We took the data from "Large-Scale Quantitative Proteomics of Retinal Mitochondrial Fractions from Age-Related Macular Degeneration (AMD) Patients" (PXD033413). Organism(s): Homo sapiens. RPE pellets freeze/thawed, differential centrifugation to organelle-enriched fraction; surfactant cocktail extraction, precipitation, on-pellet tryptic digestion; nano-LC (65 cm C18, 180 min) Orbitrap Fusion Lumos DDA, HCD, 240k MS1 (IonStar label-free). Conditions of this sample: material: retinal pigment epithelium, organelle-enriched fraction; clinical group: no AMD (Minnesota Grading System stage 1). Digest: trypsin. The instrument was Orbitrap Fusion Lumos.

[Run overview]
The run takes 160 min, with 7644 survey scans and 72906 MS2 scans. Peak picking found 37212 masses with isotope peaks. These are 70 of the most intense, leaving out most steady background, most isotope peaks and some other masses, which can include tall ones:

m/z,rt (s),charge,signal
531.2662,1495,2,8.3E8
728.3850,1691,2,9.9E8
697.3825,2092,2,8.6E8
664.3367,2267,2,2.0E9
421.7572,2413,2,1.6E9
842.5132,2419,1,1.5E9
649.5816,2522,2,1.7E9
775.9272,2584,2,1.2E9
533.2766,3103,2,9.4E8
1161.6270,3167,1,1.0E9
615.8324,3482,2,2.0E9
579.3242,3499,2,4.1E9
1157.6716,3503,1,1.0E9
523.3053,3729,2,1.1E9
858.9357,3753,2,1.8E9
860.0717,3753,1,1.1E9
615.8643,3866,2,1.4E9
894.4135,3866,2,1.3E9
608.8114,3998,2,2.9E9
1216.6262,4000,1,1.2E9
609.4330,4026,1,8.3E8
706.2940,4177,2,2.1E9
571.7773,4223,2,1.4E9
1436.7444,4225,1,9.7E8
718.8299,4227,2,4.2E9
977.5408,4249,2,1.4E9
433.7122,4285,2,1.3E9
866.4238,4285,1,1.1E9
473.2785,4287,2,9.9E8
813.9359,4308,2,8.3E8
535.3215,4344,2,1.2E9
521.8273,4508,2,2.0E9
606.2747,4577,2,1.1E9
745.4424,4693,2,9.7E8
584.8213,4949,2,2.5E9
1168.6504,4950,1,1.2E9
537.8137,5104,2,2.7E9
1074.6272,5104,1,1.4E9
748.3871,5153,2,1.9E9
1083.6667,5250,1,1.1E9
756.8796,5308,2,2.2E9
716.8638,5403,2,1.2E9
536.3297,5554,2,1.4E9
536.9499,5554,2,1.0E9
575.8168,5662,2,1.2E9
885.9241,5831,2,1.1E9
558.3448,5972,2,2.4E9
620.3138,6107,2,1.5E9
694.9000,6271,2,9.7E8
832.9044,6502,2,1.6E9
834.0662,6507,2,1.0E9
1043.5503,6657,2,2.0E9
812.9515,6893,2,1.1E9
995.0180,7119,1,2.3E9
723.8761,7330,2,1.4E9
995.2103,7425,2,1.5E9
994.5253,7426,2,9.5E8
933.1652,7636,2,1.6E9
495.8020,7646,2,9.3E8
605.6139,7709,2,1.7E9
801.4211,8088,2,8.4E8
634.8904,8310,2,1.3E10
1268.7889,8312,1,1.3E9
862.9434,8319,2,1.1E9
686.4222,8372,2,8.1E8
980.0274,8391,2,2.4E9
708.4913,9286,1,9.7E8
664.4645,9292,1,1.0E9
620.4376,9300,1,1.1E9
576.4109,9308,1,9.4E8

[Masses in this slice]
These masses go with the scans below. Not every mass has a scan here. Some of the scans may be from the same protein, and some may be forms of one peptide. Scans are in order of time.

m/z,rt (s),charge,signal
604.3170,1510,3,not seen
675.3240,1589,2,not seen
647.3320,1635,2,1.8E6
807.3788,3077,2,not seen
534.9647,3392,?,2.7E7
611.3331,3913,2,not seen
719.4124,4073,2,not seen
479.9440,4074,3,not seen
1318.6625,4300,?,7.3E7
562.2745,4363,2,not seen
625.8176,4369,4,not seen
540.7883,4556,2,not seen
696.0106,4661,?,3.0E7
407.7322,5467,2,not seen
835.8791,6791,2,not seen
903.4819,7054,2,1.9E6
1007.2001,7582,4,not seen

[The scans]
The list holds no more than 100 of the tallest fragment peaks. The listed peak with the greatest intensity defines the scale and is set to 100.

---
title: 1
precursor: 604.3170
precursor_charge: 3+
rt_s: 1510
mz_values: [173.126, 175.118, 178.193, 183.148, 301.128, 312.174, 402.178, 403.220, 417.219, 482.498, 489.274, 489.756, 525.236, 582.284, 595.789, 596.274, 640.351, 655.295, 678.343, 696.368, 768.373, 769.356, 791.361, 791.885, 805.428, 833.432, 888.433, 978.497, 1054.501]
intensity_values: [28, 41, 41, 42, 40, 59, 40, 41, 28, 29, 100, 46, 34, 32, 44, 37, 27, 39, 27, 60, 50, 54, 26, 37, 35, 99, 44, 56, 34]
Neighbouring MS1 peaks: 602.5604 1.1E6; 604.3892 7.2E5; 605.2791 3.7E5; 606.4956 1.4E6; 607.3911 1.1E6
Candidate sequences: {"SRPLANGHPILNNN(deam)HR": "moderate"}
Interpreted peaks: y_1 at 175.118, y_2 at 312.174, b_8 2+ at 417.219, y_8 2+ at 489.756, y_5 at 655.295, b_7 at 696.368, y_6 at 768.373, b_8 at 833.432, y_8 at 978.497

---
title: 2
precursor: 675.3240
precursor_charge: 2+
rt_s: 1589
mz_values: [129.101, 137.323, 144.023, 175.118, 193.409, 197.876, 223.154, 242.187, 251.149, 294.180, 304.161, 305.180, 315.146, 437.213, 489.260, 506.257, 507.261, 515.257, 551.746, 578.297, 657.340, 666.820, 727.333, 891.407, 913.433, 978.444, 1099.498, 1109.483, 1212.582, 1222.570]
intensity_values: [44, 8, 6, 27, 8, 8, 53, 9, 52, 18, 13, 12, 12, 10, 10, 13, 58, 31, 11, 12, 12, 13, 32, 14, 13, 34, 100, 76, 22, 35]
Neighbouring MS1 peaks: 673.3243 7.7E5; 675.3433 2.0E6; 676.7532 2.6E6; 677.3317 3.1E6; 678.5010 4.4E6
Candidate sequences: {"HLGESVPDNPER": "very high"}
Interpreted peaks: y_1 at 175.118, a_2 at 223.154, b_2 at 251.149, y_2 at 304.161, b_4 at 437.213, y_4 at 515.257, y_6 at 727.333, y_8 at 913.433, y_10 at 1099.498, y_11 at 1212.582

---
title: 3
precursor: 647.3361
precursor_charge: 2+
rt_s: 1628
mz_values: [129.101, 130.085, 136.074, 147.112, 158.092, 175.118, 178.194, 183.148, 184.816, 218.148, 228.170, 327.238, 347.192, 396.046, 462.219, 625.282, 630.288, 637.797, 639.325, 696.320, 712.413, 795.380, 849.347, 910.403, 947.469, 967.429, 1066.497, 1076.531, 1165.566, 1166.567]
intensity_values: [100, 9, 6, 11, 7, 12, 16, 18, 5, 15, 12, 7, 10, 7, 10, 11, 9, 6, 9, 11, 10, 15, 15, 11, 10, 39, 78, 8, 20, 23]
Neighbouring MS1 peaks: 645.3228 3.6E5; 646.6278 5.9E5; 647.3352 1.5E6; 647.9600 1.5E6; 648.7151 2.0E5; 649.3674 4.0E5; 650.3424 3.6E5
Candidate sequences: {"KVVGDVAYDEAK": "very high"}
Interpreted peaks: y_1-H2O at 129.101, y_1-NH3 at 130.085, imm Y at 136.074, y_1 at 147.112, y_2 at 218.148, b_2 at 228.170, b_3 at 327.238, y_3 at 347.192, y_4 at 462.219, y_5 at 625.282, y_6 at 696.320, y_7 at 795.380, y_8 at 910.403, b_9 at 947.469, y_9 at 967.429, y_10 at 1066.497, b_10 at 1076.531, y_11 at 1165.566, y_11 iso1 at 1166.567

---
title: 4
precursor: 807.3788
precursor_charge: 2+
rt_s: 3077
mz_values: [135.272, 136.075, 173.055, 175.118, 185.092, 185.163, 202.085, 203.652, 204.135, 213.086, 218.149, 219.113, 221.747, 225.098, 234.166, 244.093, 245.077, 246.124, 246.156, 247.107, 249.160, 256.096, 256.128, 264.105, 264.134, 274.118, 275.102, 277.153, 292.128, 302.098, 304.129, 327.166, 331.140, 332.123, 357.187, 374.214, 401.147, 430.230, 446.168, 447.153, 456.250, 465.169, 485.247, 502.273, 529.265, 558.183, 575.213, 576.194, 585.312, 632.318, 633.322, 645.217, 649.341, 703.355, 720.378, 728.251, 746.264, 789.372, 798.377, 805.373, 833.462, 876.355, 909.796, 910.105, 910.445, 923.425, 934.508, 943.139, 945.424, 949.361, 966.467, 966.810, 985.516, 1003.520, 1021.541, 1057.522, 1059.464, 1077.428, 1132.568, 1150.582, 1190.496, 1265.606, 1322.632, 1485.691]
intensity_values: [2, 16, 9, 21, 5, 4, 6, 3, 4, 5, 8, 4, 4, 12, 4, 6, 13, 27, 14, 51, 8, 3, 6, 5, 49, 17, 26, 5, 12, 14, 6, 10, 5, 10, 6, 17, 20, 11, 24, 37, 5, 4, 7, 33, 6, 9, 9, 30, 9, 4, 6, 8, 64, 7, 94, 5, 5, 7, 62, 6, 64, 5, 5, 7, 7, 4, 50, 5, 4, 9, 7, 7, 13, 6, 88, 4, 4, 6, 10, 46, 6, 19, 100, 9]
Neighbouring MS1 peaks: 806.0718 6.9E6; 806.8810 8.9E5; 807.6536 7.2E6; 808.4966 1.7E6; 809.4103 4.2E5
Candidate sequences: {"QYGDESTLAFQQAR": "very high"}
Interpreted peaks: imm Y at 136.075, int. GD at 173.055, y_1 at 175.118, int. AF at 219.113, int. DE at 245.077, y_2 at 246.156, a_2 at 264.134, b_2-H2O at 274.118, b_2-NH3 at 275.102, b_2 at 292.128, int. GDE at 302.098, b_3-H2O at 331.140, b_3-NH3 at 332.123, y_3-NH3 at 357.187, y_3 at 374.214, b_4-H2O at 446.168, b_4-NH3 at 447.153, y_4-NH3 at 485.247, y_4 at 502.273, b_5-H2O at 575.213, b_5-NH3 at 576.194, y_5-NH3 at 632.318, y_5 at 649.341, y_6-NH3 at 703.355, y_6 at 720.378, precursor-H2O 2+ at 798.377, y_7 at 833.462, y_8 at 934.508, y_9 at 1021.541, y_10-H2O at 1132.568, y_10 at 1150.582, y_11 at 1265.606, y_12 at 1322.632, y_13 at 1485.691

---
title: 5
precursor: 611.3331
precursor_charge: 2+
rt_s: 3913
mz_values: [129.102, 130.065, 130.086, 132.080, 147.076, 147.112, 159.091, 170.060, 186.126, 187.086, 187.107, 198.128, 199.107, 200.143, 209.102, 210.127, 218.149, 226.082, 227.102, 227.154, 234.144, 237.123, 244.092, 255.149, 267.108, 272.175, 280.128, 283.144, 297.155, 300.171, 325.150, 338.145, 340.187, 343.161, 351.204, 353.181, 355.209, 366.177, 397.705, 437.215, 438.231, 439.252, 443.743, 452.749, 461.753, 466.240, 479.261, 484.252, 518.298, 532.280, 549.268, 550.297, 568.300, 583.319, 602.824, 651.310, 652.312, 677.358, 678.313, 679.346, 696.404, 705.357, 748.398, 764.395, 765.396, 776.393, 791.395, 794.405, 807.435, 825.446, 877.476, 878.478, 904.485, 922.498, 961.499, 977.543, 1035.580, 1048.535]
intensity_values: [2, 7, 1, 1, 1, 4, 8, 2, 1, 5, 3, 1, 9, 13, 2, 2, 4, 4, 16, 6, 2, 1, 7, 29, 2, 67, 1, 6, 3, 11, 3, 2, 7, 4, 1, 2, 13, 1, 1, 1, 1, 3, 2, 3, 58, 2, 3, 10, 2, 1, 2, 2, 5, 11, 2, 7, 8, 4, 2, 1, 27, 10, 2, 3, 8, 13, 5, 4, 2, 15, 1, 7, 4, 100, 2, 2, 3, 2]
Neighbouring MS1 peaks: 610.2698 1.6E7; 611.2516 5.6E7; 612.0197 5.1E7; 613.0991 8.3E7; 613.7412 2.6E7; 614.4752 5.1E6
Candidate sequences: {"WLPELVEHAK": "very high"}
Interpreted peaks: y_1-H2O at 129.102, y_1-NH3 at 130.086, y_1 at 147.112, imm W at 159.091, int. PE-CO at 199.107, int. HA at 209.102, y_2 at 218.149, int. PE at 227.102, int. EH at 267.108, a_2 at 272.175, b_2 at 300.171, int. EHA at 338.145, int. LPE at 340.187, y_3 at 355.209, int. VEH at 366.177, int. VEHA at 437.215, int. PELV at 439.252, y_8-H2O 2+ at 452.749, y_8 2+ at 461.753, y_4-H2O at 466.240, y_4 at 484.252, y_9 2+ at 518.298, int. PELVE at 568.300, y_5 at 583.319, precursor-NH3 2+ at 602.824, y_6 at 696.404, int. PELVEH at 705.357, y_7-H2O at 807.435, y_7 at 825.446, y_8-H2O at 904.485, y_8 at 922.498, y_9 at 1035.580
Likely also present: ENVLIGDGAGFK (2+), giving b_2 at 244.092, b_3 at 343.161, y_3 at 351.204, y_5 at 479.261, y_7 at 651.310, y_8 at 764.395, y_9 at 877.476

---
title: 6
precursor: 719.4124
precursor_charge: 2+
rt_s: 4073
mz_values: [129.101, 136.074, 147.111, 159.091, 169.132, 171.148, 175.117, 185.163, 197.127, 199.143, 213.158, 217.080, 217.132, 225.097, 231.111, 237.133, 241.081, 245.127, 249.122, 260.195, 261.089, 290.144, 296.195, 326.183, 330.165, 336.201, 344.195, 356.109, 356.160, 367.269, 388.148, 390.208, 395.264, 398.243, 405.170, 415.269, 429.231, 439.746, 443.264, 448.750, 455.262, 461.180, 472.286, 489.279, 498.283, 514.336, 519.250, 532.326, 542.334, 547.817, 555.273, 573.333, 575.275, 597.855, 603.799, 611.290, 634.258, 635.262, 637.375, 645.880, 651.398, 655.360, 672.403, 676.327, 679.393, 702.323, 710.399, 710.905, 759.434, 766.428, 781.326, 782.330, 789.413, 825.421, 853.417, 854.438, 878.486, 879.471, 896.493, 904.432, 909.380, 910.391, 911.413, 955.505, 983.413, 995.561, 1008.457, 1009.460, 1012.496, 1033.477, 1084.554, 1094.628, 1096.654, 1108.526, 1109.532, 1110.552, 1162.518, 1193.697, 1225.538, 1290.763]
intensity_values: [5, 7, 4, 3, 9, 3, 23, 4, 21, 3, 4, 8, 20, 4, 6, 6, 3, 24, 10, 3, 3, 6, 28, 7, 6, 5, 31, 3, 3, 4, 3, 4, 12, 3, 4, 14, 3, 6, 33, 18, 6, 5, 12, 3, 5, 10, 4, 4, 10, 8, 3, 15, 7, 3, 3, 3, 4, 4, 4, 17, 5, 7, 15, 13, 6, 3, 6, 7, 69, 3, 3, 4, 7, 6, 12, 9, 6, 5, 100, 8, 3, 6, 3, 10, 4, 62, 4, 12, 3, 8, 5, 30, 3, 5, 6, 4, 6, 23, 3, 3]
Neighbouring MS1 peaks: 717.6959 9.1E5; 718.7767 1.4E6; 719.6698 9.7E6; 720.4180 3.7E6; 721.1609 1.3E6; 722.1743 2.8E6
Candidate sequences: {"FPVVVHSVTPSLR": "very high"}
Interpreted peaks: int. PV-CO at 169.132, int. VV-CO at 171.148, y_1 at 175.117, int. PV at 197.127, int. VV at 199.143, a_2 at 217.132, int. HS at 225.097, int. VH at 237.133, b_2 at 245.127, int. PVV at 296.195, b_3-H2O at 326.183, int. VVH at 336.201, b_3 at 344.195, int. PVVV at 395.264, a_4 at 415.269, y_8-H2O 2+ at 439.746, b_4 at 443.264, y_8 2+ at 448.750, y_4-NH3 at 455.262, y_4 at 472.286, y_9-H2O 2+ at 489.279, y_9 2+ at 498.283, a_5 at 514.336, int. PVVVH at 532.326, b_5 at 542.334, y_10 2+ at 547.817, y_5 at 573.333, y_12 2+ at 645.880, a_6 at 651.398, y_6 at 672.403, b_6 at 679.393, precursor-H2O 2+ at 710.399, precursor-NH3 2+ at 710.905, y_7 at 759.434, b_7 at 766.428, y_8-H2O at 878.486, y_8-NH3 at 879.471, y_8 at 896.493, y_9 at 995.561, y_10 at 1094.628, y_11 at 1193.697

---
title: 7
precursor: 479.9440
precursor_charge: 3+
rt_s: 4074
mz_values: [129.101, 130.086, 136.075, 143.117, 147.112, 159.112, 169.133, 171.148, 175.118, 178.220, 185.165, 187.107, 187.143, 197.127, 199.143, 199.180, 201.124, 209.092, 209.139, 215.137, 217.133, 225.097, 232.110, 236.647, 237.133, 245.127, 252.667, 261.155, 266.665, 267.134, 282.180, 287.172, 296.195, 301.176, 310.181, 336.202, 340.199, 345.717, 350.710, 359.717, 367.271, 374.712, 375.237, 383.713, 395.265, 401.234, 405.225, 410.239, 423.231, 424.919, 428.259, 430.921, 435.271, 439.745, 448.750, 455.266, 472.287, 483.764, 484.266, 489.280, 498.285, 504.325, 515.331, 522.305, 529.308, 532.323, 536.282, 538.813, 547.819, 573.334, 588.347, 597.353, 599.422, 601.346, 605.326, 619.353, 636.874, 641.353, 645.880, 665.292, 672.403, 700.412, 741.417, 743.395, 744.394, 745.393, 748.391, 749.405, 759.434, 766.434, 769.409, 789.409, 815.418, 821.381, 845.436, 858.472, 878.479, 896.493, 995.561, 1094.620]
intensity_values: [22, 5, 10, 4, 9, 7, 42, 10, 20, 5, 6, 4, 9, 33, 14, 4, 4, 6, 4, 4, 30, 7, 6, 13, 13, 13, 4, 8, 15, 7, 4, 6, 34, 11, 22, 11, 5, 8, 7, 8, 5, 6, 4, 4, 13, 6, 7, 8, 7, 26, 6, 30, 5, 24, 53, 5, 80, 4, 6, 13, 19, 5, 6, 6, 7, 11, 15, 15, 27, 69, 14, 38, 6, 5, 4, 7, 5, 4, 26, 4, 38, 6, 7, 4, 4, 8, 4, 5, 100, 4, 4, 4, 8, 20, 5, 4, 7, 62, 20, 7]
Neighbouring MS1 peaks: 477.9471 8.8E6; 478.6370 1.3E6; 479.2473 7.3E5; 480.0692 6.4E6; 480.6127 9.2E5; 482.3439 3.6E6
Same neutral mass as scan 6, in a different charge state and at about the same time. The peaks in common include scan 6's y_7, y_8, y_8 2+, y_9, y_9 2+, y_10, y_10 2+ and y_12 2+.
Candidate sequences: {"FPVVVHSVTPSLR": "very high"}
Interpreted peaks: int. SV-CO at 159.112, int. PV-CO at 169.133, int. VV-CO at 171.148, y_1 at 175.118, int. SV at 187.107, int. PV at 197.127, int. VV at 199.143, int. VT at 201.124, int. VH-CO at 209.139, a_2 at 217.133, int. HS at 225.097, y_4 2+ at 236.647, int. VH at 237.133, b_2 at 245.127, y_5 2+ at 287.172, int. PVV at 296.195, int. VVH at 336.202, b_6 2+ at 340.199, b_7-H2O 2+ at 374.712, y_3 at 375.237, b_7 2+ at 383.713, int. PVVV at 395.265, y_12 3+ at 430.921, int. VVVH at 435.271, y_8-H2O 2+ at 439.745, y_8 2+ at 448.750, y_4 at 472.287, y_9-H2O 2+ at 489.280, y_9 2+ at 498.285, int. PVVVH at 532.323, y_10-H2O 2+ at 538.813, y_10 2+ at 547.819, y_5 at 573.334, y_11-H2O 2+ at 588.347, y_11 2+ at 597.353, int. PVVVHS at 619.353, y_12-H2O 2+ at 636.874, y_12 2+ at 645.880, y_6 at 672.403, y_7-H2O at 741.417, y_7 at 759.434, y_8-H2O at 878.479, y_8 at 896.493, y_9 at 995.561, y_10 at 1094.620

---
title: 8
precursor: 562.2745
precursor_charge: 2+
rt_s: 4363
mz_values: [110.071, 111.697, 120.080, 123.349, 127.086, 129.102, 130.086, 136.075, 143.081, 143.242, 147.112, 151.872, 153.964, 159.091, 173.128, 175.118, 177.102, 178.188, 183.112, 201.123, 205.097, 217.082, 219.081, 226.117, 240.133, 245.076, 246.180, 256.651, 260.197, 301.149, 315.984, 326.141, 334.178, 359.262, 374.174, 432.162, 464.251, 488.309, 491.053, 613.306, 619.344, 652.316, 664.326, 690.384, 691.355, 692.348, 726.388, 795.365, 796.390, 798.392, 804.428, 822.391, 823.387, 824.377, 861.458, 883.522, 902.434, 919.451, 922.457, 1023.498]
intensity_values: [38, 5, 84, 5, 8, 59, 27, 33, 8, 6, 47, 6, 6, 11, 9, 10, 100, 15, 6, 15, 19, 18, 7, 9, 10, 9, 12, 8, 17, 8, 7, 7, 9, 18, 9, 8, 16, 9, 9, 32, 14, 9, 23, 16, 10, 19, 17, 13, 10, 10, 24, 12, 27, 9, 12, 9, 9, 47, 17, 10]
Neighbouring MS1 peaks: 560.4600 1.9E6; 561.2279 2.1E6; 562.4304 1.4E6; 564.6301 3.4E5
Candidate sequences: {"GFDNAMELVK": "very high"}
Interpreted peaks: imm F at 120.080, y_1-H2O at 129.102, y_1-NH3 at 130.086, y_1 at 147.112, a_2 at 177.102, b_2 at 205.097, y_2 at 246.180, y_3 at 359.262, int. MEL at 374.174, y_4 at 488.309, y_5 at 619.344, y_6 at 690.384, y_7 at 804.428, y_8-NH3 at 902.434, y_8 at 919.451

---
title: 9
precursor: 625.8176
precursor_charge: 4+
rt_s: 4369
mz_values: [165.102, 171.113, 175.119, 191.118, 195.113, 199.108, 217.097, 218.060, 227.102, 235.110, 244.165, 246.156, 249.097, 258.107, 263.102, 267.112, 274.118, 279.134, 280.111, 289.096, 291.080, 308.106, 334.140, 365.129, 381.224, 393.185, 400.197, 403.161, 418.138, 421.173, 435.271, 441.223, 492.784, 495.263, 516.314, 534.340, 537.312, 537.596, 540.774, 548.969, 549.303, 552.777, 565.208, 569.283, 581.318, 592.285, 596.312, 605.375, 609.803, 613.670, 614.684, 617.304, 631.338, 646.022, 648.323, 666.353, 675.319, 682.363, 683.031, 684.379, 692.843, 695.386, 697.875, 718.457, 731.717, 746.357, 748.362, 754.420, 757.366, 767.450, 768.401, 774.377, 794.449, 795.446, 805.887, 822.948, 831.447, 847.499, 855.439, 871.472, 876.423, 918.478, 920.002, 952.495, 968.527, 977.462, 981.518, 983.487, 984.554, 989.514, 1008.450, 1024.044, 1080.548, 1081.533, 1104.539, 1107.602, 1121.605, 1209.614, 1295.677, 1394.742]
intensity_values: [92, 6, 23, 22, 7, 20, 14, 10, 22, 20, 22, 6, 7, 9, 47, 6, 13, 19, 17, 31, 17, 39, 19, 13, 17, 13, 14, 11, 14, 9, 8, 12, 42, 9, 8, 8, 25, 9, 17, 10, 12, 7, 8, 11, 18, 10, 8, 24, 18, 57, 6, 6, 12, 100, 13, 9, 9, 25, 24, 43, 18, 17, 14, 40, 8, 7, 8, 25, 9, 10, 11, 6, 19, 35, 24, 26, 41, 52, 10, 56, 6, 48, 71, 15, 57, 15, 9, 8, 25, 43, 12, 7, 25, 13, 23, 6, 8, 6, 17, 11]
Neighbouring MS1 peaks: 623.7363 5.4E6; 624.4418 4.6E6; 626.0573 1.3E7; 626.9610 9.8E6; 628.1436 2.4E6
Candidate sequences: {"FC(cam)GAEPPPHLVSSHHELAVLFR": "very high"}
Interpreted peaks: y_1 at 175.119, int. GAE at 258.107, a_2 at 280.111, int. C(cam)GA at 289.096, b_2 at 308.106, b_3 at 365.129, int. C(cam)GAE at 418.138, y_3 at 435.271, y_8 2+ at 492.784, y_4 at 534.340, y_14 3+ at 548.969, y_14 3+ iso1 at 549.303, b_5 at 565.208, y_15 3+ at 581.318, y_10-NH3 2+ at 596.312, y_5 at 605.375, y_16 3+ at 613.670, y_17 3+ at 646.022, y_12 2+ at 697.875, y_6 at 718.457, y_20 3+ at 731.717, y_13 2+ at 754.420, y_14 2+ at 822.948, y_7 at 847.499, y_15 2+ at 871.472, y_16 2+ at 920.002, y_17 2+ at 968.527, y_8 at 984.554, y_18-H2O 2+ at 1024.044, y_9 at 1121.605, y_11 at 1295.677, y_12 at 1394.742

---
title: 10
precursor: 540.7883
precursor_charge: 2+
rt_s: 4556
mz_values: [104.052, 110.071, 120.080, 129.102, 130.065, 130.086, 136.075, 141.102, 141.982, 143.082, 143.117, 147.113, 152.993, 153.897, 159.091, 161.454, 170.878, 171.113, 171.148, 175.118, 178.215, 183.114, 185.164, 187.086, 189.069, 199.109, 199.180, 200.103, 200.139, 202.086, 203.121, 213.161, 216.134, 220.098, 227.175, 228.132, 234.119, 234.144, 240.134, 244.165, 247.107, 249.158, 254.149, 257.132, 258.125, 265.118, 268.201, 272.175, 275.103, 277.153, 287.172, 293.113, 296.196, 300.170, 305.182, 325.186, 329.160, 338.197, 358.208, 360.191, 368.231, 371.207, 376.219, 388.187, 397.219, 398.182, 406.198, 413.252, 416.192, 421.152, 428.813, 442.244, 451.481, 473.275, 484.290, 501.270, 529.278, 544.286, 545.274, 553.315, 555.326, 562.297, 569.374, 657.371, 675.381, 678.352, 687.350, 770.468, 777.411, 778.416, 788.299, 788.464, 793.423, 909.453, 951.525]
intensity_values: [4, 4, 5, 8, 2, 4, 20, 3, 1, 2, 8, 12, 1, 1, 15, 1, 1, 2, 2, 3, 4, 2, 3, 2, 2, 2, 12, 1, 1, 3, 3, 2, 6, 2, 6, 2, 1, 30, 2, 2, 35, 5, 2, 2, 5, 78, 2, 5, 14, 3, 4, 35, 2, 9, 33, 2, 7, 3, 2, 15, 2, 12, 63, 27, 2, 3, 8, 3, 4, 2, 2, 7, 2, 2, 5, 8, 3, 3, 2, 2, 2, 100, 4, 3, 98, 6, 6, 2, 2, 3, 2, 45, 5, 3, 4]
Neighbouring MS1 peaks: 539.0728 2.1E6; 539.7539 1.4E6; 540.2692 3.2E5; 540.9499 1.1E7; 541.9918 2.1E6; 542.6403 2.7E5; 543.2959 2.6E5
Candidate sequences: {"EYILWAASK": "very high"}
Interpreted peaks: y_1-H2O at 129.102, y_1-NH3 at 130.086, imm Y at 136.075, int. AA at 143.082, y_1 at 147.113, imm W at 159.091, int. IL-CO at 199.180, y_2-H2O at 216.134, int. IL at 227.175, y_2 at 234.144, int. YI-CO at 249.158, int. WA at 258.125, a_2 at 265.118, int. LW-CO at 272.175, b_2-H2O at 275.103, int. YI at 277.153, y_3-H2O at 287.172, b_2 at 293.113, int. LW at 300.170, y_3 at 305.182, int. WAA at 329.160, y_6 2+ at 338.197, y_4-H2O at 358.208, int. LWA at 371.207, y_4 at 376.219, b_3-H2O at 388.187, b_3 at 406.198, int. ILW at 413.252, int. WAAS at 416.192, int. LWAA at 442.244, int. ILWA at 484.290, b_4-H2O at 501.270, y_5-H2O at 544.286, y_5-NH3 at 545.274, y_5 at 562.297, y_6-H2O at 657.371, y_6 at 675.381, b_5-H2O at 687.350, y_7 at 788.464, y_8 at 951.525

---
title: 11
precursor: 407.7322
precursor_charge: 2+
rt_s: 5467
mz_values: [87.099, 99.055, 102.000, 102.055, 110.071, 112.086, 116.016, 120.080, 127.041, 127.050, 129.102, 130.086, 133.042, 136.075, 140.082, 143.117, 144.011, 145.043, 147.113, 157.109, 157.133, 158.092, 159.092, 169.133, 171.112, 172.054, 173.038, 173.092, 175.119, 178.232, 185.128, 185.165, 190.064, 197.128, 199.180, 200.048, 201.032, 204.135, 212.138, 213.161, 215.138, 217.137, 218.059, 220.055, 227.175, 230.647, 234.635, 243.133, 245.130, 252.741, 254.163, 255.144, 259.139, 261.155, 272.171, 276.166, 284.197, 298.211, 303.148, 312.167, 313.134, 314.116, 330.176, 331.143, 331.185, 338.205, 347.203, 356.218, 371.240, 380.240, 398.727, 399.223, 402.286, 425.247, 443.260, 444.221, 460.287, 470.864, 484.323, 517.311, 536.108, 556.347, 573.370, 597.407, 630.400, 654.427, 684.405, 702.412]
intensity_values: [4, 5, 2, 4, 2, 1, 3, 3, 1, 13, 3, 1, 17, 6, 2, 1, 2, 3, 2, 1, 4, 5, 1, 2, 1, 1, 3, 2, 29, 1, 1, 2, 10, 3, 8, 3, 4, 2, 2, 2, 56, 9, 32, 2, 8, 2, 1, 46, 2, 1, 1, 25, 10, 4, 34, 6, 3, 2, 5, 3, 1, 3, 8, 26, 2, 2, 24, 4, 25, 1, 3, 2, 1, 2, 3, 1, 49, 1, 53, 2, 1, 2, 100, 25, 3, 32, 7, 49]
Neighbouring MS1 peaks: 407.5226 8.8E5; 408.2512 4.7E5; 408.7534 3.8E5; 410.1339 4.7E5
Candidate sequences: {"C(cam)GLLVPR": "very high"}
Interpreted peaks: imm R-NH3 at 112.086, a_1 at 133.042, y_1-H2O at 157.109, y_1-NH3 at 158.092, y_1 at 175.119, a_2 at 190.064, b_2-H2O at 200.048, b_2 at 218.059, y_2-H2O at 254.163, y_2-NH3 at 255.144, y_2 at 272.171, int. GLL at 284.197, a_3 at 303.148, b_3-H2O at 313.134, b_3 at 331.143, y_3 at 371.240, precursor-H2O 2+ at 398.727, precursor-NH3 2+ at 399.223, y_4 at 484.323, y_5 at 597.407, y_6 at 654.427

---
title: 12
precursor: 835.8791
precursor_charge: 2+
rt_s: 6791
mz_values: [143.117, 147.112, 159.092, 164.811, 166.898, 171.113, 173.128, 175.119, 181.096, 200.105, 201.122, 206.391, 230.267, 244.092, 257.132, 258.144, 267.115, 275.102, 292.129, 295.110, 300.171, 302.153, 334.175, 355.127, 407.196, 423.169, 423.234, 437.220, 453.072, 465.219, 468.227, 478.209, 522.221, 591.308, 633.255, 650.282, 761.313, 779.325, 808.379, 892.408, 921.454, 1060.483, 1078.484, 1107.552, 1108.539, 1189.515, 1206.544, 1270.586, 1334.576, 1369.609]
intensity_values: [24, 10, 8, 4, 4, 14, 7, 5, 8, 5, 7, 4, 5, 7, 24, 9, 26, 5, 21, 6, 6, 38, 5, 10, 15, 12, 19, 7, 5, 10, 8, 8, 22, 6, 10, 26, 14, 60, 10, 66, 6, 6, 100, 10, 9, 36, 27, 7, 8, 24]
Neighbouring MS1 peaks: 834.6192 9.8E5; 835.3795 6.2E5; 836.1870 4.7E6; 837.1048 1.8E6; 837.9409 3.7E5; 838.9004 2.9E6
Candidate sequences: {"GLMYQWIEQDMEK": "very high"}
Interpreted peaks: a_2 at 143.117, y_1 at 147.112, imm W at 159.092, b_2 at 171.113, int. QD at 244.092, y_2-H2O at 258.144, int. MY-CO at 267.115, int. YQ at 292.129, int. MY at 295.110, int. WI at 300.171, b_3 at 302.153, y_3 at 407.196, int. MYQ at 423.169, a_4 at 437.220, b_4 at 465.219, int. YQW at 478.209, y_4 at 522.221, y_5-NH3 at 633.255, y_5 at 650.282, y_6-H2O at 761.313, y_6 at 779.325, y_7 at 892.408, y_8-H2O at 1060.483, y_8 at 1078.484, y_9-NH3 at 1189.515, y_9 at 1206.544, y_10 at 1369.609

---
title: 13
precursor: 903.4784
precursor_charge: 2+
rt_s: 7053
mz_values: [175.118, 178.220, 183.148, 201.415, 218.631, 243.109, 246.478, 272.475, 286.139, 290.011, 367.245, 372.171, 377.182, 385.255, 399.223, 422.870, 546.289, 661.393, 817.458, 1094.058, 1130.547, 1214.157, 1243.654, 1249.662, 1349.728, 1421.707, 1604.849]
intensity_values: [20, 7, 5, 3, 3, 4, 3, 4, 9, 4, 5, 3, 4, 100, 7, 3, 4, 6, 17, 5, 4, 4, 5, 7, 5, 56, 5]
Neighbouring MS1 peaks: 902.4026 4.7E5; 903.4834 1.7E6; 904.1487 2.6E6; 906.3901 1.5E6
Candidate sequences: {"GDLLFLTNFREDPIR": "high"}
Interpreted peaks: y_1 at 175.118, b_3 at 286.139, y_3-H2O at 367.245, y_3 at 385.255, b_4 at 399.223, b_5 at 546.289, y_13 2+ at 817.458, y_9-NH3 at 1130.547, y_10-NH3 at 1243.654, b_12 at 1421.707

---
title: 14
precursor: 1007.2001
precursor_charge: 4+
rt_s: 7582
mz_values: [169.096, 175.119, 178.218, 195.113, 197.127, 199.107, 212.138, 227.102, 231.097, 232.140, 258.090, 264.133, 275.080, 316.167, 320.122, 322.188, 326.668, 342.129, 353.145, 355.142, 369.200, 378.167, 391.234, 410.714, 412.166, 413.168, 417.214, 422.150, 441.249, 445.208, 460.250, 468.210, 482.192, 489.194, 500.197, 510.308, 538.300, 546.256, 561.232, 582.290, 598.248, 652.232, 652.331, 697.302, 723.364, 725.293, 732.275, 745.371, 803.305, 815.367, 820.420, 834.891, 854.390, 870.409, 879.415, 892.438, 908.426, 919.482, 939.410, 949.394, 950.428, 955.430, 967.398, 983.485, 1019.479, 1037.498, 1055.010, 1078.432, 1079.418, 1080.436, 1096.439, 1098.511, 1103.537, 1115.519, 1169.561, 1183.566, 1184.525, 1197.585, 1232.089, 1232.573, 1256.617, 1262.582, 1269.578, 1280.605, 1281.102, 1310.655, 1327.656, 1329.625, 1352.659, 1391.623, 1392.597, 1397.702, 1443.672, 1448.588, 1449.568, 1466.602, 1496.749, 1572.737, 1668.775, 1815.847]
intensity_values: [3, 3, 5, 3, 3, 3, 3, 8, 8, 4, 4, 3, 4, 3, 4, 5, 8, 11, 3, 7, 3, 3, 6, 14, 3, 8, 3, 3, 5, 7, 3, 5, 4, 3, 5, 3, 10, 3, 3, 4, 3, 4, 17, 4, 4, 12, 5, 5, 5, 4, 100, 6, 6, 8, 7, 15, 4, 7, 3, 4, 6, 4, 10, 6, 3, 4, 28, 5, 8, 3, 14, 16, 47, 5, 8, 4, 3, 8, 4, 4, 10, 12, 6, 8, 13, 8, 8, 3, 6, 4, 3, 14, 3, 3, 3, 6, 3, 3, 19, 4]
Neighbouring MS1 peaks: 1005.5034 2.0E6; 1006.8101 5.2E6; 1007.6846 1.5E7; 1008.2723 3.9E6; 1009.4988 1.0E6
Candidate sequences: {"TEFC(cam)NPAFEPESGPPC(cam)PPPVFPEDASYSVPAPWHGR": "very high"}
Interpreted peaks: int. PA at 169.096, y_1 at 175.119, int. PP at 195.113, int. PV at 197.127, int. EP-CO at 199.107, int. EP at 227.102, b_2 at 231.097, y_2 at 232.140, int. PC(cam) at 258.090, int. C(cam)N at 275.080, int. PAF at 316.167, y_5 2+ at 326.668, int. PED at 342.129, int. PPC(cam) at 355.142, y_3 at 369.200, b_3 at 378.167, int. PPPV at 391.234, y_7 2+ at 410.714, int. GPPC(cam) at 412.166, int. PEDA at 413.168, int. FC(cam)N at 422.150, int. PPVF at 441.249, int. PAFE at 445.208, y_8 2+ at 460.250, int. PESGP at 468.210, int. FPED at 489.194, int. PEDAS at 500.197, int. PPPVF at 538.300, b_5 at 652.232, y_5 at 652.331, y_6 at 723.364, b_6-NH3 at 732.275, b_7-NH3 at 803.305, y_7 at 820.420, y_15 2+ at 834.891, y_16 2+ at 908.426, y_8 at 919.482, b_8-H2O at 949.394, b_8 at 967.398, y_19 2+ at 1055.010, b_9-H2O at 1078.432, b_9-NH3 at 1079.418, b_9 at 1096.439, y_20 2+ at 1103.537, y_21 2+ at 1183.566, y_22 2+ at 1232.089, y_11 at 1256.617, y_23 2+ at 1280.605, y_23 2+ iso1 at 1281.102, y_12 at 1327.656, b_13-H2O at 1448.588, b_13-NH3 at 1449.568, b_13 at 1466.602, y_15 at 1668.775, y_16 at 1815.847

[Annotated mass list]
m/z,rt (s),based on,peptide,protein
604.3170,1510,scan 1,SRPLANGHPILNNN(deam)HR (uncertain),"CERS2, if the peptide is right"
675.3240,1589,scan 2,HLGESVPDNPER,BTN2A1
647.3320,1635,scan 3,KVVGDVAYDEAK,MTHFD1
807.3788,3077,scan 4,QYGDESTLAFQQAR,PI4KA (or a close relative)
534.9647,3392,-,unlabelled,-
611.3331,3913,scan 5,WLPELVEHAK,ALDH6A1
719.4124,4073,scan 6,FPVVVHSVTPSLR,PI4KA
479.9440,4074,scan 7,FPVVVHSVTPSLR,PI4KA
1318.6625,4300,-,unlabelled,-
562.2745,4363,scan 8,GFDNAMELVK,FGD4
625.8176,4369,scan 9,FC(cam)GAEPPPHLVSSHHELAVLFR,MFRP
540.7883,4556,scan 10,EYILWAASK,PI4KA
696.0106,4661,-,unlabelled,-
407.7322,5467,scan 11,C(cam)GLLVPR,MFRP
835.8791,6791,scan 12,GLMYQWIEQDMEK,NT5DC2
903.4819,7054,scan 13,GDLLFLTNFREDPIR,SEC11C
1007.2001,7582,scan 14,TEFC(cam)NPAFEPESGPPC(cam)PPPVFPEDASYSVPAPWHGR,MFRP

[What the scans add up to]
- Scans 4, 6, 7 and 10: 3 peptides of Phosphatidylinositol 4-kinase alpha (PI4KA, P42356). These scans cover residues 496-508, 1671-1679 and 1923-1936 of its 2102 residues. 1 of the peptides could also come from a close relative.
- Scans 9, 11 and 14: 3 peptides of Membrane frizzled-related protein (MFRP, Q9BY79). These scans cover residues 19-54, 376-397 and 521-527 of its 579 residues.